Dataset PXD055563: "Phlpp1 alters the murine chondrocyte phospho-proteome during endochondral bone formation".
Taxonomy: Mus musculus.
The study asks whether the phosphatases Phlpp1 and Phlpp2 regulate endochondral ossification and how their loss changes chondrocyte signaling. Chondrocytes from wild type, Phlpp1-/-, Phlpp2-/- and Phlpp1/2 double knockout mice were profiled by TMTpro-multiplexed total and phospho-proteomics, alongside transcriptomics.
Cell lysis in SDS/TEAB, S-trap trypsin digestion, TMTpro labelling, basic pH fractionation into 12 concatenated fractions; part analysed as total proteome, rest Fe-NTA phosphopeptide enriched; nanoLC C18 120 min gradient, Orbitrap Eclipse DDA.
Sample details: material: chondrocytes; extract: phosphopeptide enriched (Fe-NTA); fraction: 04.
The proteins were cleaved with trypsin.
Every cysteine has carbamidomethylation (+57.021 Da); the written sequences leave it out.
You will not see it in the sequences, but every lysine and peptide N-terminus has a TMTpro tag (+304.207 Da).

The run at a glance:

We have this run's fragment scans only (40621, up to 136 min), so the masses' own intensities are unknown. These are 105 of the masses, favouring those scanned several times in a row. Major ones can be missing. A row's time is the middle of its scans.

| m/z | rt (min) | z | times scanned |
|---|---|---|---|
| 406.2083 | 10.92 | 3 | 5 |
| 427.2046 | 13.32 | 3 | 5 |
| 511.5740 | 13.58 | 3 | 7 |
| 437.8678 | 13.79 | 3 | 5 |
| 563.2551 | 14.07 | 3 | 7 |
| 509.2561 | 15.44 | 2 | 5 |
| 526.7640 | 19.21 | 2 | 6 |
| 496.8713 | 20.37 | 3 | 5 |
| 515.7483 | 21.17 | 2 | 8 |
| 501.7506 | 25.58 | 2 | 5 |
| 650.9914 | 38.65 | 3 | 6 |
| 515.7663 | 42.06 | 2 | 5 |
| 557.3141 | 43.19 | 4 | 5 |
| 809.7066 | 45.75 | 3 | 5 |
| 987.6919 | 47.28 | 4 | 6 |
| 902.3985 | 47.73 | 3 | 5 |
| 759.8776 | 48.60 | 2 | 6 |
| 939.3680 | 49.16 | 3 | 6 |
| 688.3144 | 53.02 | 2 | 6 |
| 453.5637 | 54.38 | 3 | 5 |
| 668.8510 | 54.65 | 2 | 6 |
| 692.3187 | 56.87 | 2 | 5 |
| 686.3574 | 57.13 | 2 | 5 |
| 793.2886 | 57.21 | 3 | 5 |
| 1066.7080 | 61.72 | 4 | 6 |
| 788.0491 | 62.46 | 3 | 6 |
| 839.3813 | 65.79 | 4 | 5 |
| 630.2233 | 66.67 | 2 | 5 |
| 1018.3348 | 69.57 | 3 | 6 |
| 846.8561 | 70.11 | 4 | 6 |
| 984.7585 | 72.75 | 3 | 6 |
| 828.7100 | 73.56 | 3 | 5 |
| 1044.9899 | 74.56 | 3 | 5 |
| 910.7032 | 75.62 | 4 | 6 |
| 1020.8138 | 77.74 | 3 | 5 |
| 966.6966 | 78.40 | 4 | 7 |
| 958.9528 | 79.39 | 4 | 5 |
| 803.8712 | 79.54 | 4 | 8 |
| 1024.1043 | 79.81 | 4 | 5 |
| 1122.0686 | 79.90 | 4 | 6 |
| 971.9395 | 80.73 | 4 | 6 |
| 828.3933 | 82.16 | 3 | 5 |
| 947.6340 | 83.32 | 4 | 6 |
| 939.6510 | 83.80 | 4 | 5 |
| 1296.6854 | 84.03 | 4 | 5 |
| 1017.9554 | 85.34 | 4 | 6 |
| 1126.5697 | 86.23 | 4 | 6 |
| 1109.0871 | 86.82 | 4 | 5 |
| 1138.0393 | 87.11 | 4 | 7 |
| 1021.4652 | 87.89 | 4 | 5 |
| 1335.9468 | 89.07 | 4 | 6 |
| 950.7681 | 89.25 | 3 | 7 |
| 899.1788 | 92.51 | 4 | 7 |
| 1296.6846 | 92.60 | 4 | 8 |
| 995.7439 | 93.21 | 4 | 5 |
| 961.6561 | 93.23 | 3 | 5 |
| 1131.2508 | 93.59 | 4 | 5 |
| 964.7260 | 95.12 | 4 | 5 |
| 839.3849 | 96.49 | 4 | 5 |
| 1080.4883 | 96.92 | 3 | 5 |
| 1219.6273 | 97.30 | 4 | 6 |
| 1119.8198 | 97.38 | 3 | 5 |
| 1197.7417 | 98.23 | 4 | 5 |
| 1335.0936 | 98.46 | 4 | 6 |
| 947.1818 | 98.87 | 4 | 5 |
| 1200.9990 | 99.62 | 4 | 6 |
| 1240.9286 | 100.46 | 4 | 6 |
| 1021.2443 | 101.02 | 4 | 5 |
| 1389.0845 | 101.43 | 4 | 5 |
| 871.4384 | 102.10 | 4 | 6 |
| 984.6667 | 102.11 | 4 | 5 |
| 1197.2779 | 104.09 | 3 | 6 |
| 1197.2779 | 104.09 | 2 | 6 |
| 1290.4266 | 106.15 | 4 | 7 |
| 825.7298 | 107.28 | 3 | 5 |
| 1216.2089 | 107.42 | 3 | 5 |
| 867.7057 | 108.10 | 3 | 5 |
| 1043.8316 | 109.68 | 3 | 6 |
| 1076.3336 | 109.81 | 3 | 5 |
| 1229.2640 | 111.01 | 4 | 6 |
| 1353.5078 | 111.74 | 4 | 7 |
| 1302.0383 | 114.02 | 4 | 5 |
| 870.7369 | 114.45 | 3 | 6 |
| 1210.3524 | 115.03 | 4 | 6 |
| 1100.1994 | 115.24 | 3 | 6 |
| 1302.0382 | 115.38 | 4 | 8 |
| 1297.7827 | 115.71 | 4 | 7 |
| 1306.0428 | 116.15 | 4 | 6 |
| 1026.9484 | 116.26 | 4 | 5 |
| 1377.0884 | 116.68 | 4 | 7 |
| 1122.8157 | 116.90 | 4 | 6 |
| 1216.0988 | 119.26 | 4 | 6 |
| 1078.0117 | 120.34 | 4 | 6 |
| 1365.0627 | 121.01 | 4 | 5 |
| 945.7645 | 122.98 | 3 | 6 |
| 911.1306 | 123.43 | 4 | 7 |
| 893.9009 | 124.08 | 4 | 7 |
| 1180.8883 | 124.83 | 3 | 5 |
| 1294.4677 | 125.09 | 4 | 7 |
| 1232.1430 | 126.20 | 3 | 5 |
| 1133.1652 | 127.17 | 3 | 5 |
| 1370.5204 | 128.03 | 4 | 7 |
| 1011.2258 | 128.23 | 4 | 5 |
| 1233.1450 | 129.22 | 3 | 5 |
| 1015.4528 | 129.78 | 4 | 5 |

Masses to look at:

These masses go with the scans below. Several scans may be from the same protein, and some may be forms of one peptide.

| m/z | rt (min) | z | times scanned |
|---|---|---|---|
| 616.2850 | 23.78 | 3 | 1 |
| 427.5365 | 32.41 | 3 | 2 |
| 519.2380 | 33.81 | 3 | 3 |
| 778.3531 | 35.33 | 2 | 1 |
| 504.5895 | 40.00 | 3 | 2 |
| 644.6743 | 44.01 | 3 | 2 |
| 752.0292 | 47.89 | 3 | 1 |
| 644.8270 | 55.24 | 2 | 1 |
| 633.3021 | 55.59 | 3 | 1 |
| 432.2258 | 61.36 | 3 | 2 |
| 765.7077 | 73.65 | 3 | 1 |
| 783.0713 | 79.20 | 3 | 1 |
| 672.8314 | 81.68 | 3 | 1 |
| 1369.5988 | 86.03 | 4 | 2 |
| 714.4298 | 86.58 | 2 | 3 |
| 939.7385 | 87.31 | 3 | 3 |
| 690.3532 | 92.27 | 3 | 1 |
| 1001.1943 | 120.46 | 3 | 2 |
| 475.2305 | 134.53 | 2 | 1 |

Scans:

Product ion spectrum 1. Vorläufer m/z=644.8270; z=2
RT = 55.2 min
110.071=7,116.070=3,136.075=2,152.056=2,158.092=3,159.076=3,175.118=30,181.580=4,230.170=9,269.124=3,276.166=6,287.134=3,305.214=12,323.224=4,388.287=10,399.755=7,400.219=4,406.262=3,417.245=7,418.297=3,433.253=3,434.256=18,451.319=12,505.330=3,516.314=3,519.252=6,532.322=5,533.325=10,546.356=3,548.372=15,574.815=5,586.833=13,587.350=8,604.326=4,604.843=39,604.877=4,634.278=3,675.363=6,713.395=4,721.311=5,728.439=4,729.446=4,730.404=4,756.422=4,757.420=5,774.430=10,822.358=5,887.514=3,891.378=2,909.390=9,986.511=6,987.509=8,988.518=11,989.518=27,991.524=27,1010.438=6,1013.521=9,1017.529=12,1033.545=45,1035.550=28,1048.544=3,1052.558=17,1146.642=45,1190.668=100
Fragment annotation: 175.118 y1 +R; 417.245 y3 +LE; 516.314 y4 +V; 587.350 y5 +A; 434.256 b1 +E; 158.092 y1-NH3; 287.134 y2-NH3; 400.219 y3-NH3; 757.420 y7-H3PO4; 604.326 b3-H3PO4; 675.363 b4-H3PO4; 774.430 b5-H3PO4; 887.514 b6-H3PO4; 406.262 a1; 305.214 intact tag
Proposed sequence: ETS[Phospho]AVLER - 0.80; or ET[Phospho]SAVLER - 0.20
Too few site-determining ions to place the modification firmly.
Source protein: Phosphatase and actin regulator (Phactr2, Q91VK6)

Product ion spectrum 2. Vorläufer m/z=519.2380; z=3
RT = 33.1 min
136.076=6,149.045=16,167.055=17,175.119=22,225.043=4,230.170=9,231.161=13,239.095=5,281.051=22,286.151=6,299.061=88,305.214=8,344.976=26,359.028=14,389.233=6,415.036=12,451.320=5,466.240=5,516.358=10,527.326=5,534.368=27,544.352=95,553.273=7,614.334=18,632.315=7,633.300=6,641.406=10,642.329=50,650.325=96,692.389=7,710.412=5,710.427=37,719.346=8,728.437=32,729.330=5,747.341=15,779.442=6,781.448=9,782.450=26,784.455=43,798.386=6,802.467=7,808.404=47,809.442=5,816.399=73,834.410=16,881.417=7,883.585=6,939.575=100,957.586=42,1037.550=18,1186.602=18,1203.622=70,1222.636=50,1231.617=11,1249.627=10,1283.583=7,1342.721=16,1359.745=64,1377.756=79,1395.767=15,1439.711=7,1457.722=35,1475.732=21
Fragment annotation: 175.119 y1 +R; 466.240 y3 +YQ; 553.273 y4 +S; 650.325 y5 +P; 231.161 b1^2 +R; 642.329 b2 +T[Phospho]; 286.151 y2-NH3; 632.315 y5-H2O; 633.300 y5-NH3; 719.346 y6-H3PO4; 816.399 y7-H3PO4; 544.352 b2-H3PO4; 641.406 b3-H3PO4; 808.404 b4-H3PO4; 614.334 a2; 136.076 imm Y; 305.214 intact tag
Proposed sequence: RT[Phospho]PS[Phospho]PSYQR - 0.99
Source protein: Zinc finger CCCH domain-containing protein 13 (Zc3h13, E9Q784)

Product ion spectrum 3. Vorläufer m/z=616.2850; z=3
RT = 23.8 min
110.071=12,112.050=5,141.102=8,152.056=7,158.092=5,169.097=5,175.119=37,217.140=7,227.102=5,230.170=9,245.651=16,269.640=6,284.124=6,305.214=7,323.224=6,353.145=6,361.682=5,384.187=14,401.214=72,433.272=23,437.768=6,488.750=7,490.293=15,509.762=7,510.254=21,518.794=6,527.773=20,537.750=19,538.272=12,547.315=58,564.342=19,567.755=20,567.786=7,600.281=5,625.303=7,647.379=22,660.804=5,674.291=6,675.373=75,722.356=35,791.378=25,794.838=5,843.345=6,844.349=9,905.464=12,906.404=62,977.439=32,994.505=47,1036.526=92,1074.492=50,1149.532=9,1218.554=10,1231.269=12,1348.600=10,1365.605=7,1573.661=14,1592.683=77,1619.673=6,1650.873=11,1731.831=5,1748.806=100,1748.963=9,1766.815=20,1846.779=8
Fragment annotation: 175.119 y1 +R; 401.214 y3 +PE; 538.272 y4 +H; 269.640 y4^2; 625.303 y5 +S; 722.356 y6 +P; 361.682 y6^2; 433.272 b1 +Q; 490.293 b2 +G; 547.315 b3 +G; 675.373 b4 +Q; 158.092 y1-NH3; 384.187 y3-NH3; 791.378 y7-H3PO4; 906.404 y8-H3PO4; 977.439 y9-H3PO4; 1074.492 y10-H3PO4; 537.750 y10-H3PO4^2; 647.379 a4; 141.102 internal PA-CO; 169.097 internal PA; 227.102 internal PE; 284.124 internal PAD; 110.071 imm H; 305.214 intact tag
Proposed sequence: QGGQPADS[Phospho]PSHPER - 0.99
Source protein: Zinc finger protein 469 (Zfp469, A0A571BEL3)

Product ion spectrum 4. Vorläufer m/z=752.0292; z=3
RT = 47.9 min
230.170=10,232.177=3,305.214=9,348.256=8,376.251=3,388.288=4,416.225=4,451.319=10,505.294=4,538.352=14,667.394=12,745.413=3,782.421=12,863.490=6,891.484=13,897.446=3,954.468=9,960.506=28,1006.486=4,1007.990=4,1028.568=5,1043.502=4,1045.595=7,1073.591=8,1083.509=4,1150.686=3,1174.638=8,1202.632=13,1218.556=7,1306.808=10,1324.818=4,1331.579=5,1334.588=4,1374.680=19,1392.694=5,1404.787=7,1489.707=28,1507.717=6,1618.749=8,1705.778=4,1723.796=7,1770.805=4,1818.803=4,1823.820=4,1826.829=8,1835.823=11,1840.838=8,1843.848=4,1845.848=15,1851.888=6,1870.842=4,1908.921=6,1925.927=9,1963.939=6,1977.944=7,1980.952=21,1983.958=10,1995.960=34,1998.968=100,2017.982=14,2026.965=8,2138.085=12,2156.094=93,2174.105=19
Fragment annotation: 451.319 y1 +K; 538.352 y2 +S; 667.394 y3 +E; 782.421 y4 +D; 897.446 y5 +D; 954.468 y6 +G; 1083.509 y7 +E; 376.251 b1 +A; 505.294 b2 +E; 891.484 b5 +RTE; 745.413 b4-NH3; 960.506 b6-H3PO4; 1073.591 b7-H3PO4; 1202.632 b8-H3PO4; 1374.680 b10-H3PO4; 1489.707 b11-H3PO4; 1618.749 b12-H3PO4; 1705.778 b13-H3PO4; 348.256 a1; 863.490 a5; 305.214 intact tag
Proposed sequence: AERTES[Phospho]LEGDDESK - 0.99
Source protein: Zinc finger CCCH domain-containing protein 13 (Zc3h13, E9Q784)

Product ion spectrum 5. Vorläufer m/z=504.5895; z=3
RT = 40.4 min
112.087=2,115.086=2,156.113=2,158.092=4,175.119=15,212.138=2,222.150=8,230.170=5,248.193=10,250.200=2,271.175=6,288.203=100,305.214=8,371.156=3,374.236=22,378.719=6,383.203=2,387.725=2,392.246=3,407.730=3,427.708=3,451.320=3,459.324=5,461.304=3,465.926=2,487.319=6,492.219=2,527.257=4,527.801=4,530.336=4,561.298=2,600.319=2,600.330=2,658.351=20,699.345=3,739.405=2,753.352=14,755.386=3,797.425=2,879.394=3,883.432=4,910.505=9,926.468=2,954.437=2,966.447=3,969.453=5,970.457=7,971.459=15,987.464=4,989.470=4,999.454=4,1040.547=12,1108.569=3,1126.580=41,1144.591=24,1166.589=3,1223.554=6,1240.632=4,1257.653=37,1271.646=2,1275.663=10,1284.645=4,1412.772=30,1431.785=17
Fragment annotation: 175.119 y1 +R; 288.203 y2 +L; 561.298 y5 +TGD; 658.351 y6 +P; 407.730 y7^2 +R; 1040.547 y9 +PE; 427.708 b4^2; 158.092 y1-NH3; 271.175 y2-NH3; 797.425 y7-NH3; 926.468 y8-NH3; 600.330 b3-H3PO4; 378.719 b4-H3PO4^2; 1126.580 b8-H3PO4; 371.156 internal PTGD; 383.203 internal PER; 112.087 imm R-NH3; 305.214 intact tag
Proposed sequence: S[Phospho]PERPTGDLR - 0.99
Source protein: Zinc finger CCCH domain-containing protein 13 (Zc3h13, E9Q784)

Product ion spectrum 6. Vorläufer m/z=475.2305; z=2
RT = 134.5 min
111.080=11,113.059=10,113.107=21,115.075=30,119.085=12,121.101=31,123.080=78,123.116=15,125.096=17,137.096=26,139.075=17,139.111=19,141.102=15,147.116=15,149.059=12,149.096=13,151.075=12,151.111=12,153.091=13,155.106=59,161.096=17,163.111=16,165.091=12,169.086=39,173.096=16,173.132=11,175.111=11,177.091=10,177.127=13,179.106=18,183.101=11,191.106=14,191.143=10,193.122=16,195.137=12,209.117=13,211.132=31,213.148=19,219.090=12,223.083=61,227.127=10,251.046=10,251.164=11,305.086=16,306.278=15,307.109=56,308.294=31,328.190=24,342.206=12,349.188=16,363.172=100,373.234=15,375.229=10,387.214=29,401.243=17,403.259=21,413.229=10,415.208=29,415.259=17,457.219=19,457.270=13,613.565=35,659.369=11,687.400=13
Fragment annotation: none made
Proposed sequence: unidentified

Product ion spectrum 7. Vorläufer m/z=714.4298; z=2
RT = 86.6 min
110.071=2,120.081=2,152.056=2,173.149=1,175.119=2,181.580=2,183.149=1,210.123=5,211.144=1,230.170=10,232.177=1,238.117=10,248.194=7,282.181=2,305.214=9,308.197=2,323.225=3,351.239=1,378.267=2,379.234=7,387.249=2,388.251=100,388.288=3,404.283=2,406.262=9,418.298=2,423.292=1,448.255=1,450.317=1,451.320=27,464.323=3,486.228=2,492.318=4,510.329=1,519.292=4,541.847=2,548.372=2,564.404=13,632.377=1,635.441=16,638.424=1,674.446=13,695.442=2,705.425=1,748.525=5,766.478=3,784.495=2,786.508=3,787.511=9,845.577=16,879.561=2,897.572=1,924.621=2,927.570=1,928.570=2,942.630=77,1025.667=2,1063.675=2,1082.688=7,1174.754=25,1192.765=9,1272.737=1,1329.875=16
Fragment annotation: 451.320 y1 +K; 564.404 y2 +I; 635.441 y3 +A; 748.525 y4 +L; 845.577 y5 +P; 423.292 y5^2; 942.630 y6 +P; 486.228 b1 +T[Phospho]; 695.442 b4-H3PO4; 766.478 b5-H3PO4; 879.561 b6-H3PO4; 705.425 p-H2O^2; 282.181 internal PLA; 308.197 internal PPL; 379.234 internal PPLA; 492.318 internal PPLAI; 305.214 intact tag
Proposed sequence: T[Phospho]PPLAIK - 0.99
Source protein: Zinc finger CCCH domain-containing protein 13 (Zc3h13, E9Q784)

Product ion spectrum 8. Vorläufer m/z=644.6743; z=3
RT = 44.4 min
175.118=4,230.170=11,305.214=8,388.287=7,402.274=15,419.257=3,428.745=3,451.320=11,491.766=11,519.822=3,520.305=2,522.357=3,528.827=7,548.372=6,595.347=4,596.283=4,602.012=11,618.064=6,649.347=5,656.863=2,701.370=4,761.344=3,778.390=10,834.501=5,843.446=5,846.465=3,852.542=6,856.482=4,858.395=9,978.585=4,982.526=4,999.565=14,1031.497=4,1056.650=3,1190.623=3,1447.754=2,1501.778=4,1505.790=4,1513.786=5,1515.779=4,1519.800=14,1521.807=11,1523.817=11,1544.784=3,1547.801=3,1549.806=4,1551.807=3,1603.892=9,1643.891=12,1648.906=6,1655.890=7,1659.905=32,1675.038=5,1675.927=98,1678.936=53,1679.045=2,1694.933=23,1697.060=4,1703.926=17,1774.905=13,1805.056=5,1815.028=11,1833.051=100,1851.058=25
Fragment annotation: 451.320 y1 +K; 402.274 y4^2 +PVR; 419.257 b1 +N; 520.305 b2 +T; 649.347 b3 +E; 778.390 b4 +E; 1056.650 y7-H3PO4; 528.827 y7-H3PO4^2; 1031.497 b7-H3PO4; 305.214 intact tag
Proposed sequence: NTEEPSS[Phospho]PVRK - 0.80; or NTEEPS[Phospho]SPVRK - 0.10
Too few site-determining ions to place the modification firmly.
Source protein: Zinc finger CCCH domain-containing protein 13 (Zc3h13, E9Q784)

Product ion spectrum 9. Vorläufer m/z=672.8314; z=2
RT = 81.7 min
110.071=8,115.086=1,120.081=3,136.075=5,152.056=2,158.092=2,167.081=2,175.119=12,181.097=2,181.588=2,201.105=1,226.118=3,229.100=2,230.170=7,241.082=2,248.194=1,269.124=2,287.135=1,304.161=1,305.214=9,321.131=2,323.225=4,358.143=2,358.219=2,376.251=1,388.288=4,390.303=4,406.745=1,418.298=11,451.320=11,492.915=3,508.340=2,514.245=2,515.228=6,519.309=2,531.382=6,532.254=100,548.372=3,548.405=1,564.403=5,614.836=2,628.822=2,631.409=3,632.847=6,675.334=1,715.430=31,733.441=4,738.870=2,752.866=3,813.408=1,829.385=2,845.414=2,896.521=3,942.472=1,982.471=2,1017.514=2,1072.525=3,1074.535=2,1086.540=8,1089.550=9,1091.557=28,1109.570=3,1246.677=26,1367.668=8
Fragment annotation: 175.119 y1 +R; 304.161 y2 +E; 532.254 y4 +PM; 418.298 b1 +L; 531.382 b2 +I; 813.408 b4 +S[Phospho]D; 158.092 y1-NH3; 287.135 y2-NH3; 514.245 y4-H2O; 515.228 y4-NH3; 829.385 y7-H3PO4; 715.430 b4-H3PO4; 390.303 a1; 201.105 internal PM-CO; 229.100 internal PM; 358.143 internal PME; 305.214 intact tag
Proposed sequence: LIS[Phospho]DPMER - 0.99
Source protein: Zinc finger CCCH domain-containing protein 13 (Zc3h13, E9Q784)

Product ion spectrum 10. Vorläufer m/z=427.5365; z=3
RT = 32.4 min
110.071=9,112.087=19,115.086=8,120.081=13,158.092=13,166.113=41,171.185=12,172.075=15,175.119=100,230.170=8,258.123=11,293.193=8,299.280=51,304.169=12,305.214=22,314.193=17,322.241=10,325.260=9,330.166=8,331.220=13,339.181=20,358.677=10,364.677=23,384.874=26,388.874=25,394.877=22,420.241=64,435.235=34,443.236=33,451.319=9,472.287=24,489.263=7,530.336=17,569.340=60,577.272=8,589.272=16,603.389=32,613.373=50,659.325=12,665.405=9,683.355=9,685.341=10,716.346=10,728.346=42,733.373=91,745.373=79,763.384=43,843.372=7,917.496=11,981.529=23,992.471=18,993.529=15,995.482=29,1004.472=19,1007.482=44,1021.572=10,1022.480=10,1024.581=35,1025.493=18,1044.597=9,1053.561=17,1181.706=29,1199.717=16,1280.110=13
Fragment annotation: 175.119 y1 +R; 331.220 y2 +R; 166.113 y2^2; 304.169 y4^2 +FE; 420.241 b1 +D; 158.092 y1-NH3; 314.193 y2-NH3; 443.236 y3-NH3; 763.384 y6-H3PO4; 489.263 b2-H2O; 394.877 p-H3PO4^3; 112.087 imm R-NH3; 120.081 imm F; 305.214 intact tag
Proposed sequence: DSS[Phospho]FERR - 0.55; or DS[Phospho]SFERR - 0.45
Too few site-determining ions to place the modification firmly.
Source protein: Zinc finger CCCH domain-containing protein 13 (Zc3h13, E9Q784)

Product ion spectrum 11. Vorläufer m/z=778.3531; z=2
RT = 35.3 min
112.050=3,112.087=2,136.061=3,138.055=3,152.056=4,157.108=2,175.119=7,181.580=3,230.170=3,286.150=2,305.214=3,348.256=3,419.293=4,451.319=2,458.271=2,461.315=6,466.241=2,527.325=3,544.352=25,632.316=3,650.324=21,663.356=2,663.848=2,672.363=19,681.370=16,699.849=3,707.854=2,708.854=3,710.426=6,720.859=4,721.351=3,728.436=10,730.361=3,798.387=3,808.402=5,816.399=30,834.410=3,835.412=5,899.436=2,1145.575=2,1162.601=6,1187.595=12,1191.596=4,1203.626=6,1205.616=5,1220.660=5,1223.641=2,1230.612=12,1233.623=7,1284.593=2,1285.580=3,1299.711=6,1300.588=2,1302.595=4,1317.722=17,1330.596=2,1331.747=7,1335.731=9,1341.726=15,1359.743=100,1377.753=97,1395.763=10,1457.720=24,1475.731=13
The same neutral mass as scan 2, in a different charge state, but 2 min later. Shared peaks include that scan's y1, y3 and y5.
Fragment annotation: 175.119 y1 +R; 466.241 y3 +YQ; 650.324 y5 +PS; 461.315 b1 +R; 157.108 y1-H2O; 286.150 y2-NH3; 632.316 y5-H2O; 816.399 y7-H3PO4; 544.352 b2-H3PO4; 808.402 b4-H3PO4; 112.087 imm R-NH3; 305.214 intact tag
Proposed sequence: RT[Phospho]PS[Phospho]PSYQR - 0.90; or RT[Phospho]PSPS[Phospho]YQR - 0.05
Too few site-determining ions to place the modification firmly.
Source protein: Zinc finger CCCH domain-containing protein 13 (Zc3h13, E9Q784)

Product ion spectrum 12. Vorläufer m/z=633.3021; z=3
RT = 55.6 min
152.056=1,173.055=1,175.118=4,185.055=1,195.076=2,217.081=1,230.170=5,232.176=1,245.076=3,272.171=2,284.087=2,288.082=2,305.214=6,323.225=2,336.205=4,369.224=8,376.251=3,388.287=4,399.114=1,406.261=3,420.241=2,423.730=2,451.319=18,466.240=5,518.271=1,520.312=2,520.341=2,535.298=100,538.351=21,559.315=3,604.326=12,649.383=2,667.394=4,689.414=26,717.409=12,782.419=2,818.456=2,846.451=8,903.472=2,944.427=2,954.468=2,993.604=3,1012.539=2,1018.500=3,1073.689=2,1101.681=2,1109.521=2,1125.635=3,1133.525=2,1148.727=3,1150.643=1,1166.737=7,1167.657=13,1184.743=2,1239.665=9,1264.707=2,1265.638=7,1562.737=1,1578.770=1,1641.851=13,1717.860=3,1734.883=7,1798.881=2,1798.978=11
Compared with scan 4, the neutral mass is about 356.18 Da lighter. Shared peaks include that scan's y1, y2, y3, y4 and y6. Shifted by that mass: scan 4's b5 to 535.298 (b2 here).
Fragment annotation: 451.319 y1 +K; 538.351 y2 +S; 667.394 y3 +E; 782.419 y4 +D; 954.468 y6 +GD; 406.261 b1 +T; 535.298 b2 +E; 944.427 b5 +S[Phospho]LE; 520.341 y2-H2O; 649.383 y3-H2O; 604.326 b3-H3PO4; 717.409 b4-H3PO4; 846.451 b5-H3PO4; 903.472 b6-H3PO4; 1018.500 b7-H3PO4; 1133.525 b8-H3PO4; 173.055 internal GD; 217.081 internal ES; 245.076 internal DE; 288.082 internal GDD; 305.214 intact tag
Proposed sequence: TES[Phospho]LEGDDESK - 0.99
Source protein: Zinc finger CCCH domain-containing protein 13 (Zc3h13, E9Q784)

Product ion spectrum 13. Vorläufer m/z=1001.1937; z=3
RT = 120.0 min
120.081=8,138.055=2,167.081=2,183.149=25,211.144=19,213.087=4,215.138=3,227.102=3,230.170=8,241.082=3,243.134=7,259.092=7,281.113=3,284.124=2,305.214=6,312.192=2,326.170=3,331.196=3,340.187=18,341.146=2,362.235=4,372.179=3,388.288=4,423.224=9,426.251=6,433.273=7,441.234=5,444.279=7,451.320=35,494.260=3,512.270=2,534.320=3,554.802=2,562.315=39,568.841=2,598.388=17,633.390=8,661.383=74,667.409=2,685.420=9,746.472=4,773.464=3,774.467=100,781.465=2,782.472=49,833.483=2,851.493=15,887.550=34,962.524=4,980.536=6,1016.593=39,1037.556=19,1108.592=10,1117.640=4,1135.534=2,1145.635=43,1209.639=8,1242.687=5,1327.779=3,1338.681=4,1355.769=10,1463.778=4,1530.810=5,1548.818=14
Fragment annotation: 451.320 y1 +K; 598.388 y2 +F; 685.420 y3 +S; 782.472 y4 +P; 1135.534 y7 +GES[Phospho]; 362.235 b1 +G; 433.273 b2 +A; 562.315 b3 +E; 661.383 b4 +V; 774.467 b5 +L; 887.550 b6 +L; 1016.593 b7 +E; 1145.635 b8 +E; 1242.687 b9 +P; 1355.769 b10 +L; 667.409 y3-H2O; 851.493 y5-H3PO4; 426.251 y5-H3PO4^2; 980.536 y6-H3PO4; 1037.556 y7-H3PO4; 1108.592 y8-H3PO4; 554.802 y8-H3PO4^2; 1209.639 y9-H3PO4; 1338.681 y10-H3PO4; 1548.818 y12-H3PO4; 534.320 a3; 633.390 a4; 746.472 a5; 1117.640 a8; 1327.779 a10; 183.149 internal PL-CO; 211.144 internal PL; 215.138 internal LE-CO; 227.102 internal EP; 241.082 internal EE-H2O; 243.134 internal LE; 259.092 internal EE; 340.187 internal EPL; 372.179 internal LEE; 441.234 internal PLET; 512.270 internal PLETA; 120.081 imm F; 305.214 intact tag
Proposed sequence: GAEVLLEEPLPLETAGES[Phospho]PSFK - 0.99
Source protein: Zinc finger protein 263 (Znf263, Q8CF60)

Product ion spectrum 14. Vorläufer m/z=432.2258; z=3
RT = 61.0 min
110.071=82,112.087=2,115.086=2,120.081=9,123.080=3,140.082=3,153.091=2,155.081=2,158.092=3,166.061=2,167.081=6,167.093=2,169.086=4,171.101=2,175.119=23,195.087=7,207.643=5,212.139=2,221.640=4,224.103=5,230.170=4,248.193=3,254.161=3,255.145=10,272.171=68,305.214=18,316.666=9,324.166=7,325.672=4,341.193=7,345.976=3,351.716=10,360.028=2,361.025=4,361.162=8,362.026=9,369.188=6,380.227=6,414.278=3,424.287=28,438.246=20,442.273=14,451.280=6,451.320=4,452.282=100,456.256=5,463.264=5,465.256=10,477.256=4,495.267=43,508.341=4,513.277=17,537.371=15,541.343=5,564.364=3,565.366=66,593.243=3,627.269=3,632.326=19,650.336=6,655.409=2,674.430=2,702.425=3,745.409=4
Fragment annotation: 175.119 y1 +R; 272.171 y2 +P; 593.243 y5 +GPS[Phospho]; 452.282 b1 +F; 565.366 b2 +I; 702.425 b3 +H; 351.716 b3^2; 380.227 b4^2 +G; 158.092 y1-NH3; 254.161 y2-H2O; 255.145 y2-NH3; 341.193 y3-H3PO4; 171.101 y3-H3PO4^2; 438.246 y4-H3PO4; 495.267 y5-H3PO4; 632.326 y6-H3PO4; 316.666 y6-H3PO4^2; 745.409 y7-H3PO4; 463.264 b6-H3PO4^2; 424.287 a1; 537.371 a2; 674.430 a3; 155.081 internal GP; 167.093 internal HG-CO; 195.087 internal HG; 110.071 imm H; 112.087 imm R-NH3; 120.081 imm F; 305.214 intact tag
Proposed sequence: FIHGPS[Phospho]PR - 0.99
Source protein: Zinc finger CCCH domain-containing protein 13 (Zc3h13, E9Q784)

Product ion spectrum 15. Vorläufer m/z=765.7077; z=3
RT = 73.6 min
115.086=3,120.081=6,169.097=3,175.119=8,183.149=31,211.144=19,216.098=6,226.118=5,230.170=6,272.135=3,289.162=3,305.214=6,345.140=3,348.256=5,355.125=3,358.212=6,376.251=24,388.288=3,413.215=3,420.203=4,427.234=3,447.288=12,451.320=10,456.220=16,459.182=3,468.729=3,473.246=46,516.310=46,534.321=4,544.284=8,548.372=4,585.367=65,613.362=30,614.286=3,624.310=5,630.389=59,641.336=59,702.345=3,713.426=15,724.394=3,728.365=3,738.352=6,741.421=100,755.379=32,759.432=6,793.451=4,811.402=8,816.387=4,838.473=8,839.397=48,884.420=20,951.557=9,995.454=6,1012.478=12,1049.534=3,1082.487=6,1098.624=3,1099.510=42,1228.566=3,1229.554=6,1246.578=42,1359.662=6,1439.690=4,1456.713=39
Fragment annotation: 175.119 y1 +R; 289.162 y2 +N; 473.246 y4 +PS; 544.284 y5 +A; 641.336 y6 +P; 755.379 y7 +N; 884.420 y8 +E; 1012.478 y9 +Q; 1099.510 y10 +S; 1246.578 y11 +F; 1359.662 y12 +L; 1456.713 y13 +P; 376.251 b1 +A; 447.288 b2 +A; 614.286 b3 +S[Phospho]; 839.397 b5 +PQ; 1049.534 b7 +PL; 272.135 y2-NH3; 456.220 y4-NH3; 624.310 y6-NH3; 738.352 y7-NH3; 995.454 y9-NH3; 1082.487 y10-NH3; 1228.566 y11-H2O; 1229.554 y11-NH3; 1439.690 y13-NH3; 516.310 b3-H3PO4; 613.362 b4-H3PO4; 741.421 b5-H3PO4; 838.473 b6-H3PO4; 951.557 b7-H3PO4; 1098.624 b8-H3PO4; 348.256 a1; 811.402 a5; 169.097 internal PA; 183.149 internal PL-CO; 211.144 internal PL; 216.098 internal SQ; 226.118 internal PQ; 345.140 internal SQE; 358.212 internal PLF; 459.182 internal SQEN; 702.345 internal PLFSQE; 120.081 imm F; 305.214 intact tag
Proposed sequence: AAS[Phospho]PQPLFSQENPAPSNR - 0.99
Source protein: Zinc finger protein 469 (Zfp469, A0A571BEL3)

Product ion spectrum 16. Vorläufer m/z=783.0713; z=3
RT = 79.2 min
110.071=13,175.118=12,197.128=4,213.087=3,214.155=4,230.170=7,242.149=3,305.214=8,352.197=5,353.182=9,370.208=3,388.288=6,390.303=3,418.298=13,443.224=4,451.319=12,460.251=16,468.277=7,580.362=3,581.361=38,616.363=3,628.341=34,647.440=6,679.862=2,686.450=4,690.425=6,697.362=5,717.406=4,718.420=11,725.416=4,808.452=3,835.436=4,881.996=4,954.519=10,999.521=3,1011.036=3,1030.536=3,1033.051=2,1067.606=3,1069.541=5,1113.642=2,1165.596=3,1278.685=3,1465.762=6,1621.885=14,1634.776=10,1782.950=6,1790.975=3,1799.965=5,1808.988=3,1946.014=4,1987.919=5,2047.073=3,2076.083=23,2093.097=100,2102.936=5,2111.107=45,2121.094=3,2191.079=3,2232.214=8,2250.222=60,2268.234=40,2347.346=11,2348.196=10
Fragment annotation: 175.118 y1 +R; 460.251 y4 +PST; 628.341 y6 +PA; 468.277 b1 +Y; 581.361 b2 +L; 725.416 b4 +GS; 954.519 b6 +TQ; 1067.606 b7 +L; 443.224 y4-NH3; 697.362 y7-H3PO4; 1069.541 y10-H3PO4; 808.452 b5-H2O; 1621.885 b12-H3PO4; 353.182 internal PAPS; 305.214 intact tag
Proposed sequence: YLGSTQLLSERS[Phospho]PAPSTR - 0.95
Source protein: Amyloid-beta A4 precursor protein-binding family A member 3 (Apba3, Q3TER1)

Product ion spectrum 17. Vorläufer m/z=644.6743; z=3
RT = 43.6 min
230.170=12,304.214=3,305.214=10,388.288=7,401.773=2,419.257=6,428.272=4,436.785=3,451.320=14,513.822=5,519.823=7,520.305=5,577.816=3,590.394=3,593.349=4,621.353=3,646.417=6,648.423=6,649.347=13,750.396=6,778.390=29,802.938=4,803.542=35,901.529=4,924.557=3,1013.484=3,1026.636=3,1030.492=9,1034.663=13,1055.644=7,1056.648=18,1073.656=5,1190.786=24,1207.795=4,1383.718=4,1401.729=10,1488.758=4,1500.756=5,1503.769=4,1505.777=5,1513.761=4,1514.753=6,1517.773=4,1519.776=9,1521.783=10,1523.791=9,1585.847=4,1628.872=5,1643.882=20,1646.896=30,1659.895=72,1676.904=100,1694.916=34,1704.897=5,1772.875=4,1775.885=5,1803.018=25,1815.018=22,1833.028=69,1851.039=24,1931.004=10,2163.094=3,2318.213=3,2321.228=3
Fragment annotation: 451.320 y1 +K; 304.214 y2^2 +R; 803.542 y4 +PV; 577.816 y7^2 +PSS[Phospho]; 1513.761 y10 +TEE; 419.257 b1 +N; 520.305 b2 +T; 649.347 b3 +E; 778.390 b4 +E; 590.394 y2-NH3; 436.785 y5-H3PO4^2; 1056.648 y7-H3PO4; 593.349 y8-H3PO4^2; 1383.718 b10-H3PO4; 621.353 a3; 750.396 a4; 305.214 intact tag; 1514.753 y10 iso1
Proposed sequence: NTEEPSS[Phospho]PVRK - 0.98
Source protein: Zinc finger CCCH domain-containing protein 13 (Zc3h13, E9Q784)

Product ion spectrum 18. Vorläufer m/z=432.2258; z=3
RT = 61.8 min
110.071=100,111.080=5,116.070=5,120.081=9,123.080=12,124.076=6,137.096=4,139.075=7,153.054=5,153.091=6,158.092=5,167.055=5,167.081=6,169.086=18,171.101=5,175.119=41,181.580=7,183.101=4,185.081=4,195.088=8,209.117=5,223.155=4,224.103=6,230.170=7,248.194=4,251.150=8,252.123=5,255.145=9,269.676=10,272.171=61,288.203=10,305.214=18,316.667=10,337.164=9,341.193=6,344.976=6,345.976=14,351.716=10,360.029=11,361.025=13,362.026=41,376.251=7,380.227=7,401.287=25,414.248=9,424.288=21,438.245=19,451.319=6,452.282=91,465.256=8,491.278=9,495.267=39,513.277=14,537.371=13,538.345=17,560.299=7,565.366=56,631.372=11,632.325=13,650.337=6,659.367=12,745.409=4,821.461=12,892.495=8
Same precursor as scan 14. Shared peaks include that scan's b1, b2, b3^2, b4^2, y1 and y2.
Fragment annotation: 175.119 y1 +R; 272.171 y2 +P; 452.282 b1 +F; 565.366 b2 +I; 351.716 b3^2 +H; 380.227 b4^2 +G; 158.092 y1-NH3; 255.145 y2-NH3; 341.193 y3-H3PO4; 171.101 y3-H3PO4^2; 438.245 y4-H3PO4; 495.267 y5-H3PO4; 632.325 y6-H3PO4; 316.667 y6-H3PO4^2; 745.409 y7-H3PO4; 424.288 a1; 537.371 a2; 195.088 internal HG; 223.155 internal IH-CO; 251.150 internal IH; 110.071 imm H; 120.081 imm F; 305.214 intact tag
Proposed sequence: FIHGPS[Phospho]PR - 0.99
Source protein: Zinc finger CCCH domain-containing protein 13 (Zc3h13, E9Q784)

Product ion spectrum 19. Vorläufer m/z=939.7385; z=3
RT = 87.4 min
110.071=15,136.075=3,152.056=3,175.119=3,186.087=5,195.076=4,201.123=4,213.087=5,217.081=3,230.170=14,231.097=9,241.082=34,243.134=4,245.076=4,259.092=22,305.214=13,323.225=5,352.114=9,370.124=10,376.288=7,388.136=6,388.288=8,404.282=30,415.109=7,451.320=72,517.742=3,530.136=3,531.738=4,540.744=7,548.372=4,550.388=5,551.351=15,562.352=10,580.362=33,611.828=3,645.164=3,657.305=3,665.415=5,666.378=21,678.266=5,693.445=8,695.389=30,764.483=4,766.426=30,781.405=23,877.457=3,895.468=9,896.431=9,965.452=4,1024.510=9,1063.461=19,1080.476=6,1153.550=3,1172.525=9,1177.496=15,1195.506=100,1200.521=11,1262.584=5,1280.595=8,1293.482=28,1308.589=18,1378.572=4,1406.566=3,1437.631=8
Fragment annotation: 451.320 y1 +K; 580.362 y2 +E; 695.389 y3 +D; 766.426 y4 +A; 895.468 y5 +E; 1024.510 y6 +E; 1153.550 y7 +E; 404.282 b1 +V; 551.351 b2 +F; 666.378 b3 +D; 781.405 b4 +D; 896.431 b5 +D; 1293.482 b8 +S[Phospho]DD; 1406.566 b9 +I; 562.352 y2-H2O; 877.457 y5-H2O; 965.452 b6-H3PO4; 1080.476 b7-H3PO4; 1195.506 b8-H3PO4; 1308.589 b9-H3PO4; 1437.631 b10-H3PO4; 376.288 a1; 1378.572 a9; 217.081 internal DE-CO; 231.097 internal EE-CO; 241.082 internal EE-H2O; 243.134 internal IE; 245.076 internal DE; 259.092 internal EE; 370.124 internal EEE-H2O; 388.136 internal EEE; 305.214 intact tag
Proposed sequence: VFDDDS[Phospho]DDIEEEEEADEK - 0.99
Source protein: 17S U2 SnRNP complex component HTATSF1 (Htatsf1, Q8BGC0)

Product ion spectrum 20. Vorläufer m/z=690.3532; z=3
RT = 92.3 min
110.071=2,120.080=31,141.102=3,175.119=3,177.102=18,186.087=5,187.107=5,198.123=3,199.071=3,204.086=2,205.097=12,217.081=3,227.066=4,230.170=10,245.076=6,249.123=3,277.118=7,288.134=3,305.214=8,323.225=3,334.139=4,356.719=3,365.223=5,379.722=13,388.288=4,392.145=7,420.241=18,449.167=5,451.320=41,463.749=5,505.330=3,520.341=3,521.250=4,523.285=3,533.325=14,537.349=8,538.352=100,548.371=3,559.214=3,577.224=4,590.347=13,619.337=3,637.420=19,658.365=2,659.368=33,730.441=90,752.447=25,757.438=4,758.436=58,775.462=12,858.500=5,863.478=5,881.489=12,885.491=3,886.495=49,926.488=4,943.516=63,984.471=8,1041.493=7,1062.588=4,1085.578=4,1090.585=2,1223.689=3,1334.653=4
Fragment annotation: 451.320 y1 +K; 538.352 y2 +S; 637.420 y3 +V; 752.447 y4 +D; 881.489 y5 +E; 1085.578 y7 +GF; 420.241 b1 +D; 533.325 b2 +L; 590.347 b3 +G; 984.471 b6 +S[Phospho]VQ; 1041.493 b7 +G; 520.341 y2-H2O; 863.478 y5-H2O; 659.368 b4-H3PO4; 758.436 b5-H3PO4; 886.495 b6-H3PO4; 943.516 b7-H3PO4; 1090.585 b8-H3PO4; 1334.653 b10-H3PO4; 505.330 a2; 177.102 internal GF-CO; 186.087 internal QG; 187.107 internal VS; 205.097 internal GF; 217.081 internal ED-CO; 227.066 internal ED-H2O; 245.076 internal ED; 249.123 internal FE-CO; 277.118 internal FE; 334.139 internal GFE; 392.145 internal FED; 449.167 internal GFED; 120.080 imm F; 305.214 intact tag
Proposed sequence: DLGS[Phospho]VQGFEDVSK - 0.99
Source protein: Zinc finger CCCH domain-containing protein 13 (Zc3h13, E9Q784)

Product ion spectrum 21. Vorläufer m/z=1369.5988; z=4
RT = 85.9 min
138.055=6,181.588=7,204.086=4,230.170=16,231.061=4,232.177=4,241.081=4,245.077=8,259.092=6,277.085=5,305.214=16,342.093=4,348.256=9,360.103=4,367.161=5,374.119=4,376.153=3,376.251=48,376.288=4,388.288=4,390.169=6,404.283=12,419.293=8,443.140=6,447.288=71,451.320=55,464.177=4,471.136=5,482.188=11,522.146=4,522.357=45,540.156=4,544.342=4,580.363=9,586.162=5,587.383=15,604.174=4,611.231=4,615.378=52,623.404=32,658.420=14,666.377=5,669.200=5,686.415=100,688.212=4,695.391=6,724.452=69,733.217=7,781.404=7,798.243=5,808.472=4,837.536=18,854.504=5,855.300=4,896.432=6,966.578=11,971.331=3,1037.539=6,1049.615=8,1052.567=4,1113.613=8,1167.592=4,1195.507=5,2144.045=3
Relative to scan 19, this peptide measures about 2658.17 Da heavier. Recurring here: scan 19's b1, b3, b4, b5, y1, y2 and y3.
Fragment annotation: 451.320 y1 +K; 580.363 y2 +E; 695.391 y3 +D; 808.472 y4 +I; 1037.539 y6 +ND; 2144.045 y13; 404.283 b1 +V; 666.377 b3 +FD; 781.404 b4 +D; 896.432 b5 +D; 1195.507 b8-H3PO4; 376.288 a1; 305.214 intact tag
Proposed sequence: VFDDDS[Phospho]DDIEEEEEADEKECEDADDKEEDNDIDEK - 0.90
Source protein: 17S U2 SnRNP complex component HTATSF1 (Htatsf1, Q8BGC0)

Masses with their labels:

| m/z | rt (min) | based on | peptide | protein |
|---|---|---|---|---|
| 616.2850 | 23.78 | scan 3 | QGGQPADS[Phospho]PSHPER | Zfp469 |
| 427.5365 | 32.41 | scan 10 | DSS[Phospho]FERR (site uncertain) | Zc3h13 |
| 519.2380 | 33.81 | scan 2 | RT[Phospho]PS[Phospho]PSYQR | Zc3h13 |
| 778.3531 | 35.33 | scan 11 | RT[Phospho]PS[Phospho]PSYQR (site uncertain) | Zc3h13 |
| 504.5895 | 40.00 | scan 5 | S[Phospho]PERPTGDLR | Zc3h13 |
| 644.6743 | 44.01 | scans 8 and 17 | NTEEPSS[Phospho]PVRK | Zc3h13 |
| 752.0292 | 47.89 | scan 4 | AERTES[Phospho]LEGDDESK | Zc3h13 |
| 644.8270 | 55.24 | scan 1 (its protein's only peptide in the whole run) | ETS[Phospho]AVLER (site uncertain) | Phactr2 (rests on one peptide) |
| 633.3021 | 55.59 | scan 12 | TES[Phospho]LEGDDESK | Zc3h13 |
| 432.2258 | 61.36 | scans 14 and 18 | FIHGPS[Phospho]PR | Zc3h13 |
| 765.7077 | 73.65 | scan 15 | AAS[Phospho]PQPLFSQENPAPSNR | Zfp469 |
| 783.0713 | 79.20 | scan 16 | YLGSTQLLSERS[Phospho]PAPSTR | Apba3 |
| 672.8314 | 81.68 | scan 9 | LIS[Phospho]DPMER | Zc3h13 |
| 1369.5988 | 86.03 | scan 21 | VFDDDS[Phospho]DDIEEEEEADEKECEDADDKEEDNDIDEK | Htatsf1 |
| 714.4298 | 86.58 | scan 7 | T[Phospho]PPLAIK | Zc3h13 |
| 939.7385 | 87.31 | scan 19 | VFDDDS[Phospho]DDIEEEEEADEK | Htatsf1 |
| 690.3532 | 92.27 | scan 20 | DLGS[Phospho]VQGFEDVSK | Zc3h13 |
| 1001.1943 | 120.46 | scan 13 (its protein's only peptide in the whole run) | GAEVLLEEPLPLETAGES[Phospho]PSFK | Znf263 (rests on one peptide) |
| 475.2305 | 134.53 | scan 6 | unknown | - |

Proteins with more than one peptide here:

- Scans 2, 4, 5, 7, 8, 9, 10, 11, 12, 14, 17, 18 and 20: 10 peptides of Zinc finger CCCH domain-containing protein 13 (Zc3h13, E9Q784). These scans cover residues 59-66, 77-86, 104-114, 352-360, 680-686, 1109-1115, 1425-1432 and 1481-1507 of its 1729 residues.
- Scans 3 and 15: 2 peptides of Zinc finger protein 469 (Zfp469, A0A571BEL3). These scans cover residues 1944-1961 and 2468-2481 of its 3765 residues.
- Scans 19 and 21: 2 peptides of 17S U2 SnRNP complex component HTATSF1 (Htatsf1, Q8BGC0). These scans cover residues 640-674 of its 757 residues.